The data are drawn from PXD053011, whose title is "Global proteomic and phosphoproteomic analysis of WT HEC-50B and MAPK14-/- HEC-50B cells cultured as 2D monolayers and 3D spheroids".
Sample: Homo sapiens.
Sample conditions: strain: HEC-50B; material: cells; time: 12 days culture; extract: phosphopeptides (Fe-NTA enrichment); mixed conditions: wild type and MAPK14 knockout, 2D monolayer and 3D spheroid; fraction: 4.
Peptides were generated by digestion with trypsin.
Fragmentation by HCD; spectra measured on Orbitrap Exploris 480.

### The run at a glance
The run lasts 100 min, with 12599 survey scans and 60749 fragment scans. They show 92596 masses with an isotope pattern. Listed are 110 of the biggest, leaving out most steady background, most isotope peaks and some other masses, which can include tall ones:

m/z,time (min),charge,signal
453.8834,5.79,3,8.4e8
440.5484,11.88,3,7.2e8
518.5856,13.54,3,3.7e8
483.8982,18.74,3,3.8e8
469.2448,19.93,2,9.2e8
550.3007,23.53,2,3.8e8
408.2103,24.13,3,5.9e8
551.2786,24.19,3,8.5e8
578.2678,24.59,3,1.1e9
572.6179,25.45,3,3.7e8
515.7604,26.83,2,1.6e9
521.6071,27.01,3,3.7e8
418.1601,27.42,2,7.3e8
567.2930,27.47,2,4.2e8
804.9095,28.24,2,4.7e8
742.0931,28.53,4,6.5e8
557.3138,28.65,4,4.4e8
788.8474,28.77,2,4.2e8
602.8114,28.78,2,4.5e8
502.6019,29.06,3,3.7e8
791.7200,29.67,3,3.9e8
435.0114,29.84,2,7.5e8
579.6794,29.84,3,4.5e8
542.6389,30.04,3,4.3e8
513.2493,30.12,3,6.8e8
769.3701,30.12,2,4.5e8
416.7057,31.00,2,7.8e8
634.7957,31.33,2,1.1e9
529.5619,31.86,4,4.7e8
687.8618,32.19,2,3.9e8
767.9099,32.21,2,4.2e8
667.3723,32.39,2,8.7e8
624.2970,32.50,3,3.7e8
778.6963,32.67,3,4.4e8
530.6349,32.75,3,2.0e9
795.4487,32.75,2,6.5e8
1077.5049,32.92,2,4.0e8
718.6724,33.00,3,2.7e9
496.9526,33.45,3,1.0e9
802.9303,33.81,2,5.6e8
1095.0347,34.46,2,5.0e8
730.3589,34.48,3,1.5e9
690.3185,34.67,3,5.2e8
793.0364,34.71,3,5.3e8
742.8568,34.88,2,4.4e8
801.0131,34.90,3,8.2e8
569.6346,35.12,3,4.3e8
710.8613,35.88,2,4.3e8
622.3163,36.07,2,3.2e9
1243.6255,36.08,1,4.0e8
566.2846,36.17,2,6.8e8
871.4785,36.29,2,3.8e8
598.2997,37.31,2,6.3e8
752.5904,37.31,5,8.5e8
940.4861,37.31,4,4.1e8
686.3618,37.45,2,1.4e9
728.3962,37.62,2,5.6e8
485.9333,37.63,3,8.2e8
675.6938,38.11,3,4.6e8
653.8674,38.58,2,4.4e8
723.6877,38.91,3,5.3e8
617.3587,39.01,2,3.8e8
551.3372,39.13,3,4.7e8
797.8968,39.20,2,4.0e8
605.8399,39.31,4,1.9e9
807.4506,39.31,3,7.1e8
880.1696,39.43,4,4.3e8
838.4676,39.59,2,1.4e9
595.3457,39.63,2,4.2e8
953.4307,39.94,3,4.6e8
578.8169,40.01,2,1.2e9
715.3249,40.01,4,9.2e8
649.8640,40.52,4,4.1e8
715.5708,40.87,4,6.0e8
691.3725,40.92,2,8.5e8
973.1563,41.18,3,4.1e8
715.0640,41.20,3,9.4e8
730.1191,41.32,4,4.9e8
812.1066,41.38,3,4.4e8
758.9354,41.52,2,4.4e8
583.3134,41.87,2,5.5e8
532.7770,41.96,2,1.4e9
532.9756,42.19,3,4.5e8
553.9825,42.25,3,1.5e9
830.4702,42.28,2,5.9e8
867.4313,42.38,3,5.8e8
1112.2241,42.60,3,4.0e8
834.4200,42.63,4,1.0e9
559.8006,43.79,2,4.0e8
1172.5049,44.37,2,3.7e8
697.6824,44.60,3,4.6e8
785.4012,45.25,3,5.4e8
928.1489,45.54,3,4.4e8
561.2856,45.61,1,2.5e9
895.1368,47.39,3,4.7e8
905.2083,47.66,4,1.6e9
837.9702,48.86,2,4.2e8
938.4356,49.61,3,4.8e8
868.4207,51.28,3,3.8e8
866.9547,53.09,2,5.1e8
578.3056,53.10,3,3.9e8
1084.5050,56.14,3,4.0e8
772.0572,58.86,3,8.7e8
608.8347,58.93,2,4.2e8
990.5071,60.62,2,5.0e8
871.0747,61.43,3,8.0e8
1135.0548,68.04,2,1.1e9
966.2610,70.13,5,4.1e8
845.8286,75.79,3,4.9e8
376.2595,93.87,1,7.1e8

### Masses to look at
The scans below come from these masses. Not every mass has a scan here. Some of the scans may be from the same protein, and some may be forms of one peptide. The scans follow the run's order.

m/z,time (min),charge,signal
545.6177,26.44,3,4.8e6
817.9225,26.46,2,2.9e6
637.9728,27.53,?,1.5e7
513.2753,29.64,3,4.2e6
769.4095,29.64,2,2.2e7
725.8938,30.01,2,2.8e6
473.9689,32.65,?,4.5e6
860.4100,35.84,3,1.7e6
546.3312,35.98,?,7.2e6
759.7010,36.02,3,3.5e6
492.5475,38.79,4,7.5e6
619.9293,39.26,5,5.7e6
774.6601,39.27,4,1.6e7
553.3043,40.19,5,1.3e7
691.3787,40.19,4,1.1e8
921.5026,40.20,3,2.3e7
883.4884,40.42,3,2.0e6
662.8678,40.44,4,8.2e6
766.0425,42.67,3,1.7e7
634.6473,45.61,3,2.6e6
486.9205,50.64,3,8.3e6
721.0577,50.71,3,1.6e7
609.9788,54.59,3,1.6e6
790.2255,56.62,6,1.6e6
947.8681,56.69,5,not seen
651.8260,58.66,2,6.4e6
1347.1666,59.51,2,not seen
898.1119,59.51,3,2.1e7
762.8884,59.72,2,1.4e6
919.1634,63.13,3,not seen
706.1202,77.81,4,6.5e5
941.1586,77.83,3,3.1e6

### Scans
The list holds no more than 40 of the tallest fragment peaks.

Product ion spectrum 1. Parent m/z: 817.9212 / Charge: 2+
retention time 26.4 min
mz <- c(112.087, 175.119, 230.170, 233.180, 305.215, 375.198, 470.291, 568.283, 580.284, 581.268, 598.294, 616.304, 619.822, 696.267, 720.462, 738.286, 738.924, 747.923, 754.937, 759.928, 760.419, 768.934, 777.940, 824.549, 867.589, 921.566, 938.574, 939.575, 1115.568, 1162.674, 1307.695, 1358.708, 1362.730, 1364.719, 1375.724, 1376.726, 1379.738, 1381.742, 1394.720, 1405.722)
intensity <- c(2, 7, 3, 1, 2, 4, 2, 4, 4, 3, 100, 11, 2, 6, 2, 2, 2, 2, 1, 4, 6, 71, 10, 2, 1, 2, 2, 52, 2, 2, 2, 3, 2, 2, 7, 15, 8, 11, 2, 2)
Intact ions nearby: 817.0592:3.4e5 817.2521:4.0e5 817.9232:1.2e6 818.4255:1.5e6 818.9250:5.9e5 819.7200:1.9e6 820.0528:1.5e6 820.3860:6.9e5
Possible peptides:
  [TMTpro]-SK[TMTpro]DPGS[Phospho]AER: very strong
Protein: MYND-type zinc finger-containing chromatin reader ZMYND8 (ZMYND8, Q9ULU4)
What each peak is: immonium R-NH3 112.087, y1 175.119, cleaved tag 305.215, y3 375.198, y6-H3PO4 598.294, y6 696.267, parent-H3PO4++ 768.934, b2 824.549, b3-H2O 921.566, b3 939.575, b6-H3PO4 1162.674

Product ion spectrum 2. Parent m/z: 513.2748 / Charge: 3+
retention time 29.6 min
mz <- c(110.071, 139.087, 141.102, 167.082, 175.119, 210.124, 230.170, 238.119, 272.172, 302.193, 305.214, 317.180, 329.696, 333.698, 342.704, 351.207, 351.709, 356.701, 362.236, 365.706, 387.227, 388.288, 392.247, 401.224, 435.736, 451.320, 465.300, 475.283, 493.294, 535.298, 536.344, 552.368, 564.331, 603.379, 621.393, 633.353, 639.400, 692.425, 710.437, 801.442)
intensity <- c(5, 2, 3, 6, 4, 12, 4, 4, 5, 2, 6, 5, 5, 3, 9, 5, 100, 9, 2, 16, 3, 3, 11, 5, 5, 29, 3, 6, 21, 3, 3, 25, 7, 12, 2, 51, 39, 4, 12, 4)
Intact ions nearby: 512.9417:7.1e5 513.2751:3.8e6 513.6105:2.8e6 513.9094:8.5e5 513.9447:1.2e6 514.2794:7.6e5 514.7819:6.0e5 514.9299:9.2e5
Possible peptides:
  [TMTpro]-STAS[Phospho]PASTK[TMTpro]: very strong
Protein: MYND-type zinc finger-containing chromatin reader ZMYND8 (ZMYND8, Q9ULU4)
What each peak is: cleaved tag 305.214, b1 392.247, y1 451.320, a2 465.300, b2-H2O 475.283, b2 493.294, y2 552.368, b3 564.331, y3-H2O 621.393, b4-H3PO4 633.353, y3 639.400, y4-H2O 692.425, y4 710.437, b6-H3PO4 801.442

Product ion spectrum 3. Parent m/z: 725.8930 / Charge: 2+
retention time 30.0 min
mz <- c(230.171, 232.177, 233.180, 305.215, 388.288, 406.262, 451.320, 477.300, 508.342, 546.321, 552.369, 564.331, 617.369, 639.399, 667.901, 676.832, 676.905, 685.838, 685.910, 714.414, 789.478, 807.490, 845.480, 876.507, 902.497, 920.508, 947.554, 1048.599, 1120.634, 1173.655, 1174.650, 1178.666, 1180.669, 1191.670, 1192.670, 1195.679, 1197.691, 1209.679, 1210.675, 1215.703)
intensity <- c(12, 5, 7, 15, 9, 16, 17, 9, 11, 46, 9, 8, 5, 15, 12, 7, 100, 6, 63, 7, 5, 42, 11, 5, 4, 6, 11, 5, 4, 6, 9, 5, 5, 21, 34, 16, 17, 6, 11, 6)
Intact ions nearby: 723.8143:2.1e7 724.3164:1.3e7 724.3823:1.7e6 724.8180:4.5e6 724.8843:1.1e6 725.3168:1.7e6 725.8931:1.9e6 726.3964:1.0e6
Against scan 2, the neutral mass is about 87.03 Da lighter. Recurring here: that scan's y1, y2 and y3. Moved by the same mass: scan 2's b2 to 406.262 (b1 here), b3 to 477.300 (b2 here).
Possible peptides:
  [TMTpro]-TAS[Phospho]PASTK[TMTpro]: very strong
Protein: MYND-type zinc finger-containing chromatin reader ZMYND8 (ZMYND8, Q9ULU4)
What each peak is: cleaved tag 305.215, b1 406.262, y1 451.320, b2 477.300, b3-H3PO4 546.321, y2 552.369, y3 639.399, parent-H3PO4++ 676.905, b5-H3PO4 714.414, y5-H2O 789.478, y5 807.490, y6-H3PO4 876.507, b7-H3PO4 902.497, y7-H3PO4 947.554

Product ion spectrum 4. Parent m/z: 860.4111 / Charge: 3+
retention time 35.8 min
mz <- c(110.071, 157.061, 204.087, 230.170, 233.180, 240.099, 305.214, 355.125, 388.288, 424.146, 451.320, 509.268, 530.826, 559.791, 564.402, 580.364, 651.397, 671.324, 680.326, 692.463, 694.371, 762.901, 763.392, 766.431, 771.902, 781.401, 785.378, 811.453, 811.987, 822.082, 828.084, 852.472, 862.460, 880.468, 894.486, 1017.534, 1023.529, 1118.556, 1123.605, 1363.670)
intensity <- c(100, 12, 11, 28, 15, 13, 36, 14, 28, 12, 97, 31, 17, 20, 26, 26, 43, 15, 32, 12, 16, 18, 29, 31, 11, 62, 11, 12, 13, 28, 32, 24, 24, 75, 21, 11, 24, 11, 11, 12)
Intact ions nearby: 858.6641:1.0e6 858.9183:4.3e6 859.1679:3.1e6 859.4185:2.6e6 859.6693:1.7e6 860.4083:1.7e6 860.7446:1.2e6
Possible peptides:
  [TMTpro]-STNSSVHTGS[Phospho]DVEQDAEK[TMTpro]: very strong
Protein: MYND-type zinc finger-containing chromatin reader ZMYND8 (ZMYND8, Q9ULU4)
What each peak is: immonium H 110.071, cleaved tag 305.214, y1 451.320, b7++ 509.268, b8++ 559.791, y2 580.364, y3 651.397, b11-H3PO4++ 680.326, b4 694.371, b5-H2O 763.392, y4 766.431, b5 781.401, a6 852.472, b6-H2O 862.460, b6 880.468, y5 894.486, b7 1017.534, y6 1023.529, y10-H3PO4 1363.670

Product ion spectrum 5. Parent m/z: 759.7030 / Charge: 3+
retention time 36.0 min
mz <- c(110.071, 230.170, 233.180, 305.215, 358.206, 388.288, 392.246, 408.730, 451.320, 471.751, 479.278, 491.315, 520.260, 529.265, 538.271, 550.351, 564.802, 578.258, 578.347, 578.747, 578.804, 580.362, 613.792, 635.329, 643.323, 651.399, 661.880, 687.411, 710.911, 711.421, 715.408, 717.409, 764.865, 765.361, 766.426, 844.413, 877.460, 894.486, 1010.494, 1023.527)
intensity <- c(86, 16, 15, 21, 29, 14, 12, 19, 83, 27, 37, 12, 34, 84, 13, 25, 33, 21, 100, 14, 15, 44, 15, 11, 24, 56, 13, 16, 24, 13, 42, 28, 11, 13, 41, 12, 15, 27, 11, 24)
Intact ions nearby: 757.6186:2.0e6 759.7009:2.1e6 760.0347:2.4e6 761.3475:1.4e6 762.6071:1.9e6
Relative to scan 4, this peptide measures about 302.12 Da lighter. Shared peaks include that scan's y1, y2, y3, y4, y5 and y6. Moved by the same mass, divided by the ion's charge: scan 4's b4 to 392.246 (b1 here), b5 to 479.278 (b2 here), b6 to 578.347 (b3 here), b7 to 715.408 (b4 here), b7++ to 358.206 (b4++ here).
Possible peptides:
  [TMTpro]-SSVHTGS[Phospho]DVEQDAEK[TMTpro]: strong
Protein: MYND-type zinc finger-containing chromatin reader ZMYND8 (ZMYND8, Q9ULU4)
What each peak is: immonium H 110.071, cleaved tag 305.215, b4++ 358.206, b1 392.246, b5++ 408.730, y1 451.320, b7-H3PO4++ 471.751, b2 479.278, b8-H3PO4++ 529.265, a3 550.351, b8++ 578.258, b3 578.347, b9-H3PO4++ 578.804, y2 580.362, b10-H3PO4++ 643.323, y3 651.399, a4 687.411, b4 715.408, b12-H3PO4++ 764.865, b12-H3PO4++ iso1 765.361, y4 766.426, y5-NH3 877.460, y5 894.486, y6 1023.527

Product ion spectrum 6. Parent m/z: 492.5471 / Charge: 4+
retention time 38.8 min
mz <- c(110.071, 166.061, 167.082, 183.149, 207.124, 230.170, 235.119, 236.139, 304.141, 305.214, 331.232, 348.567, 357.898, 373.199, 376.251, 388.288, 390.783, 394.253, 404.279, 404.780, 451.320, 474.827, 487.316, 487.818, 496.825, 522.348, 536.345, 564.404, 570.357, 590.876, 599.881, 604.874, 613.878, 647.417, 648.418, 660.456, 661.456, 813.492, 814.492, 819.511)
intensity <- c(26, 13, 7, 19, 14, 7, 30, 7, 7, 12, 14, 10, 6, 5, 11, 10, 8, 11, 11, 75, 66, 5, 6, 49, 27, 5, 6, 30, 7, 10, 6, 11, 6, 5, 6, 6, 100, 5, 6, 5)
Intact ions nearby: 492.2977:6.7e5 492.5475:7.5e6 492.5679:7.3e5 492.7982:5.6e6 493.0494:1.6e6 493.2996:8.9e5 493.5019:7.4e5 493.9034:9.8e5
Possible peptides:
  [TMTpro]-AK[TMTpro]PS[Phospho]PHPIK[TMTpro]: very strong
Protein: MYND-type zinc finger-containing chromatin reader ZMYND8 (ZMYND8, Q9ULU4)
What each peak is: immonium H 110.071, int(PH-CO) 207.124, int(PH) 235.119, cleaved tag 305.214, y3++ 331.232, b1 376.251, b2++ 404.780, y1 451.320, b4-H3PO4++ 487.818, b5-H3PO4++ 536.345, y2 564.404, b6-H3PO4++ 604.874, y3 661.456

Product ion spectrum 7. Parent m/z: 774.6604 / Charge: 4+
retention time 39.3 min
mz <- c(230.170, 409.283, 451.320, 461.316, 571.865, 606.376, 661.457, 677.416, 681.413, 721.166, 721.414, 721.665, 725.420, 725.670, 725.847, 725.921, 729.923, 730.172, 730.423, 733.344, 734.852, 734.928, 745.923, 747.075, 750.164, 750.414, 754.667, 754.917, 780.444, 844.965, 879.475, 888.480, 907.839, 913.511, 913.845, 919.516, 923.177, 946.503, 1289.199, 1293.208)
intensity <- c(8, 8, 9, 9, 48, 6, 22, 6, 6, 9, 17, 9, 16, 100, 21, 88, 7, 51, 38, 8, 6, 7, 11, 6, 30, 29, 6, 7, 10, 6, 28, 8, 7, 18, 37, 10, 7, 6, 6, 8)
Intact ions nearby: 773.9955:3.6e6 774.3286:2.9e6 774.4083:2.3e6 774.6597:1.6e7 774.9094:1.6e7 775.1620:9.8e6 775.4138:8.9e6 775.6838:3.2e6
Possible peptides:
  [TMTpro]-RPNK[TMTpro]QEES[Phospho]ES[Phospho]PVERPLK[TMTpro]: very strong
Protein: SRSF protein kinase 1 (SRPK1, Q96SB4)
What each peak is: y4++ 409.283, y1 451.320, b1 461.316, y7++ 571.865, y8-H3PO4++ 606.376, y3 661.457, b6++ 681.413, parent-H3PO4++++ 750.164, parent-H3PO4++++ iso1 750.414, b8-H3PO4++ 780.444, b9-H3PO4++ 844.965

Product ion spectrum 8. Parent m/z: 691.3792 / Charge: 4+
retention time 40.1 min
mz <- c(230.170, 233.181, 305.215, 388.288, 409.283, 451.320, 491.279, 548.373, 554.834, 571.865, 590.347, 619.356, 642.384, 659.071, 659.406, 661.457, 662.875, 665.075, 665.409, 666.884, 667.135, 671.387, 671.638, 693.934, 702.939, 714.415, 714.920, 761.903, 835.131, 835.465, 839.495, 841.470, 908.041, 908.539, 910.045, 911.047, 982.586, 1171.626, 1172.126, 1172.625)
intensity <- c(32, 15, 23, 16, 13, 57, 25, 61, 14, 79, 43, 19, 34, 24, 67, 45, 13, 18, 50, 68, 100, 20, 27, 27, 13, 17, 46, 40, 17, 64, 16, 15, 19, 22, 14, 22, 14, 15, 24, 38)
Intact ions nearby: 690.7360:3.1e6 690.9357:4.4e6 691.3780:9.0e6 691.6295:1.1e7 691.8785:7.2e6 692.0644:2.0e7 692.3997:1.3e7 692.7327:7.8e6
Against scan 7, this peptide measures about 333.12 Da lighter. The peaks in common include scan 7's y1, y3, y4++ and y7++.
Possible peptides:
  [TMTpro]-NK[TMTpro]QEESES[Phospho]PVERPLK[TMTpro]: strong
Protein: SRSF protein kinase 1 (SRPK1, Q96SB4)
What each peak is: cleaved tag 305.215, y4++ 409.283, y1 451.320, b4++ 554.834, y7++ 571.865, b5++ 619.356, y3 661.457, b6++ 662.875, parent-H3PO4++++ 666.884, parent-H3PO4++++ iso1 667.135, y10-H3PO4++ 714.415, b8-H3PO4++ 761.903, y14++ 1172.625

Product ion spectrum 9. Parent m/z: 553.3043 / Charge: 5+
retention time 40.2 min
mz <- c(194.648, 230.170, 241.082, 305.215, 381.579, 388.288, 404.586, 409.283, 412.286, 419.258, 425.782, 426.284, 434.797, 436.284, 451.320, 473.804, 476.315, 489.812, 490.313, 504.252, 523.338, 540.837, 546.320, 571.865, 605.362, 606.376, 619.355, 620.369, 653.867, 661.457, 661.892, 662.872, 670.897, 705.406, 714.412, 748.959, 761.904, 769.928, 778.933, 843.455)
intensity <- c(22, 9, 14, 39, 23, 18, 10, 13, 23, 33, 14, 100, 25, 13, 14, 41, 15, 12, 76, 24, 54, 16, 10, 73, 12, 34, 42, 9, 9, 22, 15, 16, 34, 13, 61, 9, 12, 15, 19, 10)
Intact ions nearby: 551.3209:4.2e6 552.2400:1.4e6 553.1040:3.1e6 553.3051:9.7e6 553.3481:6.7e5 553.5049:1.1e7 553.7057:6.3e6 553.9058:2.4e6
Same neutral mass as scan 8, at another charge and at about the same time. Shared peaks include scan 8's b5++, b6++, y1, y3, y4++ and y7++.
Possible peptides:
  [TMTpro]-NK[TMTpro]QEESES[Phospho]PVERPLK[TMTpro]: very strong
Protein: SRSF protein kinase 1 (SRPK1, Q96SB4)
What each peak is: cleaved tag 305.215, y7+++ 381.579, y4++ 409.283, b1 419.258, b2++ 426.284, y1 451.320, y5++ 473.804, b3++ 490.313, y6++ 523.338, b4-NH3++ 546.320, y7++ 571.865, y8-H3PO4++ 606.376, b5++ 619.355, b6-H2O++ 653.867, y3 661.457, b6++ 662.872, y9-H3PO4++ 670.897, y10-H3PO4++ 714.412, b8-H3PO4++ 761.904, y11-H3PO4++ 778.933, y12-H3PO4++ 843.455

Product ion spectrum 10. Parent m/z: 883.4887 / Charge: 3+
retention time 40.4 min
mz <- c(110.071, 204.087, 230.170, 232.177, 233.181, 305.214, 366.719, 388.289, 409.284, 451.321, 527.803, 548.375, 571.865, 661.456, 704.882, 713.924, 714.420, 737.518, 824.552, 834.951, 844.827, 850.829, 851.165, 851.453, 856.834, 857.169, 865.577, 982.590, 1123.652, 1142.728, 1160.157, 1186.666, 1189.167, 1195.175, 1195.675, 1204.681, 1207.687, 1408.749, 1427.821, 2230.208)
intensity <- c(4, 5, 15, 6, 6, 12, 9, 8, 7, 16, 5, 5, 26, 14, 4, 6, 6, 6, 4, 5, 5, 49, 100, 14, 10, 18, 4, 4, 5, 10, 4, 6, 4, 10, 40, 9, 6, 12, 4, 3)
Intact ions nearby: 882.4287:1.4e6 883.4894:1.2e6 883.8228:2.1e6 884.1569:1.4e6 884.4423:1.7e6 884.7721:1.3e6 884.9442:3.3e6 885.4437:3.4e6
Relative to scan 9, this peptide measures about 114.04 Da lighter. Recurring here: scan 9's y1, y3, y4++ and y7++.
Possible peptides:
  [TMTpro]-K[TMTpro]QEESES[Phospho]PVERPLK[TMTpro]: strong
  [TMTpro]-K[TMTpro]QEES[Phospho]ESPVERPLK[TMTpro]: very weak
Protein: SRSF protein kinase 1 (SRPK1, Q96SB4)
What each peak is (first sequence): cleaved tag 305.214, y4++ 409.284, y1 451.321, y7++ 571.865, y3 661.456, b7-H3PO4++ 704.882, y10-H3PO4++ 714.420, b1 737.518, parent-H3PO4+++ 850.829, parent-H3PO4+++ iso1 851.165, b2 865.577, y7 1142.728, b7-H3PO4 1408.749, y10-H3PO4 1427.821

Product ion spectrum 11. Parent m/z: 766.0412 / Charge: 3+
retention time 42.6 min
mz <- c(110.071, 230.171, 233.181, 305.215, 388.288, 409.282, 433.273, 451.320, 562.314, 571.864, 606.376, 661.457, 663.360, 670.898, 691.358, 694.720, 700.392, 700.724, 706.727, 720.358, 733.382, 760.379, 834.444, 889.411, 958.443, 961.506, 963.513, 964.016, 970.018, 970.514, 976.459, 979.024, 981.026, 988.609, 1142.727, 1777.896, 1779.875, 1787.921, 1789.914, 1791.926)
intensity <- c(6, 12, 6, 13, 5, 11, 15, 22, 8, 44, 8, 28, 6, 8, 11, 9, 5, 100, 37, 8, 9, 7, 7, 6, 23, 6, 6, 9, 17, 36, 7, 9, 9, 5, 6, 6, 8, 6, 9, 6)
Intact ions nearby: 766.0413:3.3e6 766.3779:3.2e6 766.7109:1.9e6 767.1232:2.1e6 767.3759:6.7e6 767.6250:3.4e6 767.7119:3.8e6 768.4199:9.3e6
Against scan 10, the neutral mass is about 352.34 Da lighter. Recurring here: that scan's y1, y3, y4++, y7 and y7++.
Possible peptides:
  [TMTpro]-QEES[Phospho]ES[Phospho]PVERPLK[TMTpro]: very strong
Protein: SRSF protein kinase 1 (SRPK1, Q96SB4)
What each peak is: cleaved tag 305.215, y4++ 409.282, b1 433.273, y1 451.320, b2 562.314, y7++ 571.864, y8-H3PO4++ 606.376, y3 661.457, a3 663.360, y9-H3PO4++ 670.898, b3 691.358, parent-H3PO4+++ 733.382, y7 1142.727

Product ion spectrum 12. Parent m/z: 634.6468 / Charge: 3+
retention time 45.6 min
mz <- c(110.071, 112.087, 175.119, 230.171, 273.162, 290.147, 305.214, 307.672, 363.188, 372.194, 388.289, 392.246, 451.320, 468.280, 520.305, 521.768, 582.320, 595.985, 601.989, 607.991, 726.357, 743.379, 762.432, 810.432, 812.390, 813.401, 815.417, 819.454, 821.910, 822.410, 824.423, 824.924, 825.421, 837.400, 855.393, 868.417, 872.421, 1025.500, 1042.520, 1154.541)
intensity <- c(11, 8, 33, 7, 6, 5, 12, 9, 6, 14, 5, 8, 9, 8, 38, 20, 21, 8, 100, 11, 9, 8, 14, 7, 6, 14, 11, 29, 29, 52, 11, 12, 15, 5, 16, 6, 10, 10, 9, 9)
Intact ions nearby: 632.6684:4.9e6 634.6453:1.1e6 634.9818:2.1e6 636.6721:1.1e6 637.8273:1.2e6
Possible peptides:
  [TMTpro]-SQLEGLEES[Phospho]VRDR: very strong
Protein: Plexin-B2 (PLXNB2, O15031)
What each peak is: immonium R-NH3 112.087, y1 175.119, y4++ 273.162, y2 290.147, cleaved tag 305.214, y5-H3PO4++ 307.672, y6-H3PO4++ 372.194, b1 392.246, b2 520.305, y9-H3PO4++ 521.768, parent-H3PO4+++ 601.989, y6-H3PO4 743.379, b4 762.432, b12-H3PO4++ 815.417, b5 819.454, y7-H3PO4 872.421, y9-H3PO4 1042.520

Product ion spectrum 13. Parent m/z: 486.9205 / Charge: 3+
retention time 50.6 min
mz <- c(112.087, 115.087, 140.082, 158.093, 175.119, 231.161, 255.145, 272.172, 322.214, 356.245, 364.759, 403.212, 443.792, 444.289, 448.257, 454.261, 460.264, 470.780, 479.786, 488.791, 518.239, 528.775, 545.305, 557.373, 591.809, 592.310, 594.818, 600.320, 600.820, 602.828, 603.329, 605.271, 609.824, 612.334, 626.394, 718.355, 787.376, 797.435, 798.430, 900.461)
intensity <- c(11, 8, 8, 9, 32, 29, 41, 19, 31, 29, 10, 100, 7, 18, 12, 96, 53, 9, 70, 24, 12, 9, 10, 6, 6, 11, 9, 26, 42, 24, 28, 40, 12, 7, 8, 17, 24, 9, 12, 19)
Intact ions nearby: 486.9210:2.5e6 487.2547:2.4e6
Possible peptides:
  [TMTpro]-RIS[Phospho]LSDMPR: very strong
Protein: MYND-type zinc finger-containing chromatin reader ZMYND8 (ZMYND8, Q9ULU4)
What each peak is: immonium R-NH3 112.087, y1-NH3 158.093, y1 175.119, b1++ 231.161, y2-NH3 255.145, y2 272.172, b3-H3PO4++ 322.214, y3 403.212, parent-H3PO4+++ 454.261, b6-H3PO4++ 479.786, y4 518.239, b6++ 528.775, b7-H3PO4++ 545.305, b2-NH3 557.373, y5 605.271, y6 718.355, y7-H3PO4 787.376, y8-H3PO4 900.461

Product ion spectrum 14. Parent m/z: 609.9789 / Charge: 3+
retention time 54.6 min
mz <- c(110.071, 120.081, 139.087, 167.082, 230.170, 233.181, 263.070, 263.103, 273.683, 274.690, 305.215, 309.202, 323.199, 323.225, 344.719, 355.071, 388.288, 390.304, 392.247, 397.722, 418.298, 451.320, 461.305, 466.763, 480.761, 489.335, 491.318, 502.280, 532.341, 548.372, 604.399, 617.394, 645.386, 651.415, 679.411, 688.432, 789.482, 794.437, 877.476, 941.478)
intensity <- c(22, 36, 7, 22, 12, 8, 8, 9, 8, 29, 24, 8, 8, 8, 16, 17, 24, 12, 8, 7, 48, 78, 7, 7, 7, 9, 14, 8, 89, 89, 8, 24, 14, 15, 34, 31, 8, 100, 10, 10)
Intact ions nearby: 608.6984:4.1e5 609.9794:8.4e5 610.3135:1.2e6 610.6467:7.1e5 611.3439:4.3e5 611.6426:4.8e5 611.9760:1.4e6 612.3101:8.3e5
Possible peptides:
  [TMTpro]-LNFDM[Oxidation]TAS[Phospho]PK[TMTpro]: very strong
Protein: MYND-type zinc finger-containing chromatin reader ZMYND8 (ZMYND8, Q9ULU4)
What each peak is: immonium F 120.081, int(DM[Oxidation]) 263.070, int(FD) 263.103, y2++ 274.690, cleaved tag 305.215, y3-H3PO4++ 309.202, y4-H3PO4++ 344.719, a1 390.304, b1 418.298, y1 451.320, b2 532.341, y2 548.372, y3-H3PO4 617.394, a3 651.415, b3 679.411, y4-H3PO4 688.432, y5-H3PO4 789.482, b4 794.437, b5-CH4SO 877.476, b5 941.478

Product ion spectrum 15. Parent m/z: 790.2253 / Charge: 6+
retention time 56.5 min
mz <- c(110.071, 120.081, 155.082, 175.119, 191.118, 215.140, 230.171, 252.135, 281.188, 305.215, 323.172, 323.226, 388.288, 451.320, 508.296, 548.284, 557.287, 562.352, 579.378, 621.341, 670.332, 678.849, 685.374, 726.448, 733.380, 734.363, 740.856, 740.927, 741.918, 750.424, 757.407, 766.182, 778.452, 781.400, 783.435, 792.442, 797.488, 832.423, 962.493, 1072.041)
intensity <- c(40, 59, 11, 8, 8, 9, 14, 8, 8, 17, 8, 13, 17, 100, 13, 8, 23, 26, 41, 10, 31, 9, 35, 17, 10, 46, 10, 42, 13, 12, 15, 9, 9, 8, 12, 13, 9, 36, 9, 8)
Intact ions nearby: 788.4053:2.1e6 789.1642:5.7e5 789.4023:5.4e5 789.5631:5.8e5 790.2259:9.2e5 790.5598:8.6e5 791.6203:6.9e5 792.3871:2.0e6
Possible peptides:
  [TMTpro]-VERLSS[Phospho]GPEQITLEASSTEGHPGAPSPQHTDQTEAFQK[TMTpro] as its M+1 isotope: weak
  [TMTpro]-VERLS[Phospho]SGPEQITLEASSTEGHPGAPSPQHTDQTEAFQK[TMTpro] as its M+1 isotope: weak
Protein: Pyridoxal-dependent decarboxylase domain-containing protein 1 (PDXDC1, Q6P996)
What each peak is (first sequence): immonium H 110.071, immonium F 120.081, int(GP) 155.082, int(IT) 215.140, cleaved tag 305.215, int(PGAP) 323.172, y1 451.320, b7-H3PO4++ 508.296, b7-H2O++ 548.284, b7++ 557.287, y2-NH3 562.352, y2 579.378, b9-H3PO4++ 621.341, b9++ 670.332, b10-H3PO4++ 685.374, y3 726.448, b10++ 734.363, b11-H3PO4++ 741.918, b12-H3PO4++ 792.442, y4 797.488, b12-H2O++ 832.423, b14++ 962.493, y17++ 1072.041

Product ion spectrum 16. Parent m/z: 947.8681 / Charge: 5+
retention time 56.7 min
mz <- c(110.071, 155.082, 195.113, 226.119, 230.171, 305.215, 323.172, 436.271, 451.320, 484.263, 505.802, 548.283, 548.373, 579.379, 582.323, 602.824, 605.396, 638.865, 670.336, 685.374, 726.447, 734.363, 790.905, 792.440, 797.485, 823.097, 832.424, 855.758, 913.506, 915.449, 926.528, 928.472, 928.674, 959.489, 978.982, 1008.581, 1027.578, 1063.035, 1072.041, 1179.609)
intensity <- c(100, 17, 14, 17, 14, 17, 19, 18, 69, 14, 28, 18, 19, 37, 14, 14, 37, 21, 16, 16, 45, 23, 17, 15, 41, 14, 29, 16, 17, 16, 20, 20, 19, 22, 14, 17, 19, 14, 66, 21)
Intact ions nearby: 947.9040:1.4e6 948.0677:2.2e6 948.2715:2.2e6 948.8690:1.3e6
Possible peptides:
  [TMTpro]-VERLS[Phospho]SGPEQITLEASSTEGHPGAPSPQHTDQTEAFQK[TMTpro]: moderate
  [TMTpro]-VERLSS[Phospho]GPEQITLEASSTEGHPGAPSPQHTDQTEAFQK[TMTpro]: very weak
Protein: Pyridoxal-dependent decarboxylase domain-containing protein 1 (PDXDC1, Q6P996)
What each peak is (first sequence): immonium H 110.071, int(GP) 155.082, int(PQ) 226.119, cleaved tag 305.215, int(PGAP) 323.172, b5-H3PO4++ 436.271, y1 451.320, b7-H2O++ 548.283, y2 579.379, b9++ 670.336, b10-H3PO4++ 685.374, y3 726.447, b10++ 734.363, b11++ 790.905, b12-H3PO4++ 792.440, y4 797.485, b12-H2O++ 832.424, b14-H3PO4++ 913.506, y5 926.528, y14++ 959.489, y6 1027.578, y17-H2O++ 1063.035, y17++ 1072.041, b20-H3PO4++ 1179.609

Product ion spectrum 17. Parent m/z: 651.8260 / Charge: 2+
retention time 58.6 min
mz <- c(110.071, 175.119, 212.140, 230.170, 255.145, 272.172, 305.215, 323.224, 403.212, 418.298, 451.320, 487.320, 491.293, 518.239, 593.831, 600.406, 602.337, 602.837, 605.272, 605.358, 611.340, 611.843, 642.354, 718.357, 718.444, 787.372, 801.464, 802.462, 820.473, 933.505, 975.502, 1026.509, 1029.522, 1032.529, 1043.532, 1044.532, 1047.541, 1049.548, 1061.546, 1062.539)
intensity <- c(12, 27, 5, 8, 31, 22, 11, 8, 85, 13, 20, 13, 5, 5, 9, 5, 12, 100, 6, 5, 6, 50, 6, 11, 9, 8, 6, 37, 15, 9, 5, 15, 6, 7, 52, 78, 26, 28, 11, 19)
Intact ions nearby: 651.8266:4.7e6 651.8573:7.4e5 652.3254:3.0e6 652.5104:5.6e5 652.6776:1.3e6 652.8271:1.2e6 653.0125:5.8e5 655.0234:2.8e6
Compared with scan 13, this peptide measures about 156.10 Da lighter. Shared peaks include scan 13's y1, y2, y3, y4, y5 and y6.
Possible peptides:
  [TMTpro]-IS[Phospho]LSDMPR: very strong
Protein: MYND-type zinc finger-containing chromatin reader ZMYND8 (ZMYND8, Q9ULU4)
What each peak is: y1 175.119, y2-NH3 255.145, y2 272.172, cleaved tag 305.215, y3 403.212, b1 418.298, b2-H3PO4 487.320, y4 518.239, b3-H3PO4 600.406, parent-H3PO4++ 602.837, y5 605.272, y6 718.357, y7-H3PO4 787.372, b5-H3PO4 802.462, b6-H3PO4 933.505

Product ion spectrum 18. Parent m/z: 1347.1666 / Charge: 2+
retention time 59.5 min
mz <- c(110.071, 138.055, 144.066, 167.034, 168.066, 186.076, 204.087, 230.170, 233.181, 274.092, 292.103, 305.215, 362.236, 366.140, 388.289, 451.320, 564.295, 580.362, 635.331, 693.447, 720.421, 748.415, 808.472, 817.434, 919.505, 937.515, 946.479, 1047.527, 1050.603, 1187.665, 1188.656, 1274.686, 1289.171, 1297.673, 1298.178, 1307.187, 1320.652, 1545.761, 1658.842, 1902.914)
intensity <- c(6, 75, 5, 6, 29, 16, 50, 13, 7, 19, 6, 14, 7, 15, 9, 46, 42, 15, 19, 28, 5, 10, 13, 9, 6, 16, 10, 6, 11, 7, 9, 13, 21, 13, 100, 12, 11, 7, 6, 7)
Possible peptides:
  [TMTpro]-GSDALS[Phospho]ETSSVSHIEDLEK[TMTpro] as its M+1 isotope: weak
  [TMTpro]-GSDALSET[Phospho]SSVSHIEDLEK[TMTpro] as its M+1 isotope: very weak
  [TMTpro]-GSDALSETS[Phospho]SVSHIEDLEK[TMTpro] as its M+1 isotope: very weak
  [TMTpro]-GSDALSETSS[Phospho]VSHIEDLEK[TMTpro] as its M+1 isotope: very weak
Protein: Pyridoxal-dependent decarboxylase domain-containing protein 1 (PDXDC1, Q6P996)
What each peak is (first sequence): immonium H 110.071, cleaved tag 305.215, b1 362.236, y1 451.320, b3 564.295, y2 580.362, b4 635.331, y3 693.447, a5 720.421, b5 748.415, y4 808.472, b6-H3PO4 817.434, y5-H2O 919.505, y5 937.515, b7-H3PO4 946.479, b8-H3PO4 1047.527, y6 1050.603, y7 1187.665, y8 1274.686, parent-H3PO4++ 1297.673, parent-H3PO4++ iso1 1298.178, b11-H3PO4 1320.652

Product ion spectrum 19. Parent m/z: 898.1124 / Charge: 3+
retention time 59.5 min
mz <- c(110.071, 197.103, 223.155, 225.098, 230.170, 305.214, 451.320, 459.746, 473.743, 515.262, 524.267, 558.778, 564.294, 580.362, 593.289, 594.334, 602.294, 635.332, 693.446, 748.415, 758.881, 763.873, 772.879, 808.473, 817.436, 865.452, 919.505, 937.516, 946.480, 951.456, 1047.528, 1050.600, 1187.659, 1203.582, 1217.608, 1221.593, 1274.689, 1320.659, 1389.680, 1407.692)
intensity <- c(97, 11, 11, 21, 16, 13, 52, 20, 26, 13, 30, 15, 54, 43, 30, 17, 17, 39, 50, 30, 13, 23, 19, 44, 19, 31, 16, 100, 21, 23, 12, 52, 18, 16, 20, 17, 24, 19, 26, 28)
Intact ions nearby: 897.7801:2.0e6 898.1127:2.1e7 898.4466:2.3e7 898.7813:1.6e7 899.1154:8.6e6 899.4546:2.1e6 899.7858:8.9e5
Possible peptides:
  [TMTpro]-GSDALS[Phospho]ETSSVSHIEDLEK[TMTpro]: strong
Protein: Pyridoxal-dependent decarboxylase domain-containing protein 1 (PDXDC1, Q6P996)
What each peak is: immonium H 110.071, int(SH-CO) 197.103, int(SH) 225.098, cleaved tag 305.214, y1 451.320, b3 564.294, y2 580.362, y7++ 594.334, b4 635.332, y3 693.446, b5 748.415, b13-H3PO4++ 772.879, y4 808.473, b6-H3PO4 817.436, parent-H3PO4+++ 865.452, y5-H2O 919.505, y5 937.516, b7-H3PO4 946.480, b16-H3PO4++ 951.456, b8-H3PO4 1047.528, y6 1050.600, y7 1187.659, b10-H3PO4 1221.593, y8 1274.689, b11-H3PO4 1320.659, b12-H3PO4 1407.692

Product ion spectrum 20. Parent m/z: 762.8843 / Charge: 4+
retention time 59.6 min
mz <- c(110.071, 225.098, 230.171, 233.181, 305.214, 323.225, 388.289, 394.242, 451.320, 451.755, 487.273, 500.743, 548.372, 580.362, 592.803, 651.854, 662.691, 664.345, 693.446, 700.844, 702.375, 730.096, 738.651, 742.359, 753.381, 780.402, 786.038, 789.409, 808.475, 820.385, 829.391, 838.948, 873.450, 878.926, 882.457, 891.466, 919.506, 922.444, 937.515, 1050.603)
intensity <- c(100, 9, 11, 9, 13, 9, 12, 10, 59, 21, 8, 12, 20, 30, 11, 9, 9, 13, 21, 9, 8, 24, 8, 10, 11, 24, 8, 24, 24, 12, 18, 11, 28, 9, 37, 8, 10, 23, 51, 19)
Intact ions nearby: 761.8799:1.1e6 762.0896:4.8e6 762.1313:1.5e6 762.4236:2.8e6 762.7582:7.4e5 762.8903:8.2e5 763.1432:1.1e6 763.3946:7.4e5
Relative to scan 19, the neutral mass is about 356.19 Da heavier. Shared peaks include scan 19's y1, y2, y3, y4, y5 and y6.
Possible peptides:
  [TMTpro]-S[Phospho]LRGSDALSETSSVSHIEDLEK[TMTpro]: weak
  [TMTpro]-SLRGS[Phospho]DALSETSSVSHIEDLEK[TMTpro]: very weak
Protein: Pyridoxal-dependent decarboxylase domain-containing protein 1 (PDXDC1, Q6P996)
What each peak is (first sequence): immonium H 110.071, int(SH) 225.098, cleaved tag 305.214, b5-H3PO4++ 394.242, y1 451.320, b6-H3PO4++ 451.755, b7-H3PO4++ 487.273, b6++ 500.743, y2 580.362, b8++ 592.803, b10-H3PO4++ 651.854, y3 693.446, b10++ 700.844, b11-H3PO4++ 702.375, b11-H2O++ 742.359, b4-H2O 780.402, b19+++ 786.038, b13-H3PO4++ 789.409, y4 808.475, b13-H2O++ 829.391, b14-H3PO4++ 838.948, b14-H2O++ 878.926, b15-H3PO4++ 882.457, y5-H2O 919.506, b15-H2O++ 922.444, y5 937.515, y6 1050.603

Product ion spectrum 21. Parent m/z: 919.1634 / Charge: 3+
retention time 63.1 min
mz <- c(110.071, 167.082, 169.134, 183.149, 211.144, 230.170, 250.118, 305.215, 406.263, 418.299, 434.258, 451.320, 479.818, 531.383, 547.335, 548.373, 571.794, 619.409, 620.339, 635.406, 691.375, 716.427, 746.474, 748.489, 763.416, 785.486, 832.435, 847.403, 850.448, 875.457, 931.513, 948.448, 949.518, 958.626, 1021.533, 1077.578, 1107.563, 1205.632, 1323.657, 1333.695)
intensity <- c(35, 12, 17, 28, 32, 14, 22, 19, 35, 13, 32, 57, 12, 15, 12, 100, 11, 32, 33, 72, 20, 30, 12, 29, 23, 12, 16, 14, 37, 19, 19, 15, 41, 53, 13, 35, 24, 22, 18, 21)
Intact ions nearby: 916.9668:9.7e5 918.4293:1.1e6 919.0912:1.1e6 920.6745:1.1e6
Possible peptides:
  [TMTpro]-ELSESVQQQST[Phospho]PVPLISPK[TMTpro]: strong
  [TMTpro]-ELSESVQQQS[Phospho]TPVPLISPK[TMTpro]: very weak
Protein: MYND-type zinc finger-containing chromatin reader ZMYND8 (ZMYND8, Q9ULU4)
What each peak is (first sequence): int(PL-CO) 183.149, int(PL) 211.144, cleaved tag 305.215, a1 406.263, b1 434.258, y1 451.320, y6++ 479.818, y2 548.373, y3 635.406, y4 748.489, b4 763.416, b5-H2O 832.435, b5 850.448, b6-H2O 931.513, b6 949.518, y6 958.626, b7 1077.578, b8 1205.632, b9 1333.695

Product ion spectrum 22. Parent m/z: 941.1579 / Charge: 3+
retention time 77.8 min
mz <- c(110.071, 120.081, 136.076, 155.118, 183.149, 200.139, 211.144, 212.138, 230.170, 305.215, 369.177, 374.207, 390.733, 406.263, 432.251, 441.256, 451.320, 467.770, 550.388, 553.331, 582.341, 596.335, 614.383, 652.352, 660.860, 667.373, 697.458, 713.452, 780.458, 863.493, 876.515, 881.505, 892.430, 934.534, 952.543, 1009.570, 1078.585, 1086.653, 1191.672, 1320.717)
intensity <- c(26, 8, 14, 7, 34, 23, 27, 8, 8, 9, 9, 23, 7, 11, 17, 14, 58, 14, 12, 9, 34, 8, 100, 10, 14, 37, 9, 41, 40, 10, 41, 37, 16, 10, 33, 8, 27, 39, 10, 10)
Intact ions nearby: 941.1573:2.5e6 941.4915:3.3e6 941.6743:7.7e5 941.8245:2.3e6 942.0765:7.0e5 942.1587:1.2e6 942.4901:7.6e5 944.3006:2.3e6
Possible peptides:
  [TMTpro]-TFNLTAGS[Phospho]LESTEPIYVYK[TMTpro]: very strong
Protein: Pyridoxal-dependent decarboxylase domain-containing protein 1 (PDXDC1, Q6P996)
What each peak is: immonium F 120.081, immonium Y 136.076, int(PI-CO) 183.149, int(PI) 211.144, cleaved tag 305.215, int(PIY) 374.207, b1 406.263, y1 451.320, b2 553.331, y2 614.383, b3 667.373, y3 713.452, b4 780.458, b5-H2O 863.493, y4 876.515, b5 881.505, b6-H2O 934.534, b6 952.543, b7 1009.570, b8-H3PO4 1078.585, y6 1086.653, b9-H3PO4 1191.672, b10-H3PO4 1320.717

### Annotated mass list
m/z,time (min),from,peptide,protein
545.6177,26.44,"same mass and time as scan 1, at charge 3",[TMTpro]-SK[TMTpro]DPGS[Phospho]AER,ZMYND8
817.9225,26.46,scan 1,[TMTpro]-SK[TMTpro]DPGS[Phospho]AER,ZMYND8
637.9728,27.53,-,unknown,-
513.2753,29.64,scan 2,[TMTpro]-STAS[Phospho]PASTK[TMTpro],ZMYND8
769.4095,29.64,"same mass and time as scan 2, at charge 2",[TMTpro]-STAS[Phospho]PASTK[TMTpro],ZMYND8
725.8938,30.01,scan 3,[TMTpro]-TAS[Phospho]PASTK[TMTpro],ZMYND8
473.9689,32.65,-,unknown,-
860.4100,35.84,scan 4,[TMTpro]-STNSSVHTGS[Phospho]DVEQDAEK[TMTpro],ZMYND8
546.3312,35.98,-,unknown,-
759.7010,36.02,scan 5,[TMTpro]-SSVHTGS[Phospho]DVEQDAEK[TMTpro],ZMYND8
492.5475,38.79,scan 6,[TMTpro]-AK[TMTpro]PS[Phospho]PHPIK[TMTpro],ZMYND8
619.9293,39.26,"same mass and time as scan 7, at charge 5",[TMTpro]-RPNK[TMTpro]QEES[Phospho]ES[Phospho]PVERPLK[TMTpro],SRPK1
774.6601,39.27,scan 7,[TMTpro]-RPNK[TMTpro]QEES[Phospho]ES[Phospho]PVERPLK[TMTpro],SRPK1
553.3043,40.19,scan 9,[TMTpro]-NK[TMTpro]QEESES[Phospho]PVERPLK[TMTpro],SRPK1
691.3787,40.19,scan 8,[TMTpro]-NK[TMTpro]QEESES[Phospho]PVERPLK[TMTpro],SRPK1
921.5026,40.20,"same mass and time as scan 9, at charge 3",[TMTpro]-NK[TMTpro]QEESES[Phospho]PVERPLK[TMTpro],SRPK1
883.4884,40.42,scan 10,[TMTpro]-K[TMTpro]QEESES[Phospho]PVERPLK[TMTpro] (site uncertain),SRPK1
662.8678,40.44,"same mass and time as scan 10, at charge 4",[TMTpro]-K[TMTpro]QEESES[Phospho]PVERPLK[TMTpro] (site uncertain),SRPK1
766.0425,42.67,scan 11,[TMTpro]-QEES[Phospho]ES[Phospho]PVERPLK[TMTpro],SRPK1
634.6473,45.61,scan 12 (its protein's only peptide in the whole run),[TMTpro]-SQLEGLEES[Phospho]VRDR,PLXNB2 (rests on one peptide)
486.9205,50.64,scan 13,[TMTpro]-RIS[Phospho]LSDMPR,ZMYND8
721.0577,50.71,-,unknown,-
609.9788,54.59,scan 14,[TMTpro]-LNFDM[Oxidation]TAS[Phospho]PK[TMTpro],ZMYND8
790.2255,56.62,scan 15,[TMTpro]-VERLSS[Phospho]GPEQITLEASSTEGHPGAPSPQHTDQTEAFQK[TMTpro] as its M+1 isotope (site uncertain),PDXDC1
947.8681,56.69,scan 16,[TMTpro]-VERLS[Phospho]SGPEQITLEASSTEGHPGAPSPQHTDQTEAFQK[TMTpro] (site uncertain),PDXDC1
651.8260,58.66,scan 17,[TMTpro]-IS[Phospho]LSDMPR,ZMYND8
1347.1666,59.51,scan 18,[TMTpro]-GSDALS[Phospho]ETSSVSHIEDLEK[TMTpro] as its M+1 isotope (site uncertain),PDXDC1
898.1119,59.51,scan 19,[TMTpro]-GSDALS[Phospho]ETSSVSHIEDLEK[TMTpro],PDXDC1
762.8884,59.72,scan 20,[TMTpro]-S[Phospho]LRGSDALSETSSVSHIEDLEK[TMTpro] (site uncertain),PDXDC1
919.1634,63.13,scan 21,[TMTpro]-ELSESVQQQST[Phospho]PVPLISPK[TMTpro] (site uncertain),ZMYND8
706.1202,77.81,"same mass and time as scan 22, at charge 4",[TMTpro]-TFNLTAGS[Phospho]LESTEPIYVYK[TMTpro],PDXDC1
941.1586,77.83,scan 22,[TMTpro]-TFNLTAGS[Phospho]LESTEPIYVYK[TMTpro],PDXDC1

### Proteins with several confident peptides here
- Scans 1, 2, 3, 4, 5, 6, 13, 14, 17 and 21: 10 peptides of MYND-type zinc finger-containing chromatin reader ZMYND8 (ZMYND8, Q9ULU4). These scans cover residues 7-15, 399-408, 423-431, 435-452, 472-480, 531-549 and 679-687 of its 1186 residues.
- Scans 7, 8, 9, 10 and 11: 4 peptides of SRSF protein kinase 1 (SRPK1, Q96SB4). These scans cover residues 302-318 of its 655 residues.
- Scans 15, 16, 18, 19, 20 and 22: 4 peptides of Pyridoxal-dependent decarboxylase domain-containing protein 1 (PDXDC1, Q6P996). These scans cover residues 662-680 and 710-769 of its 788 residues.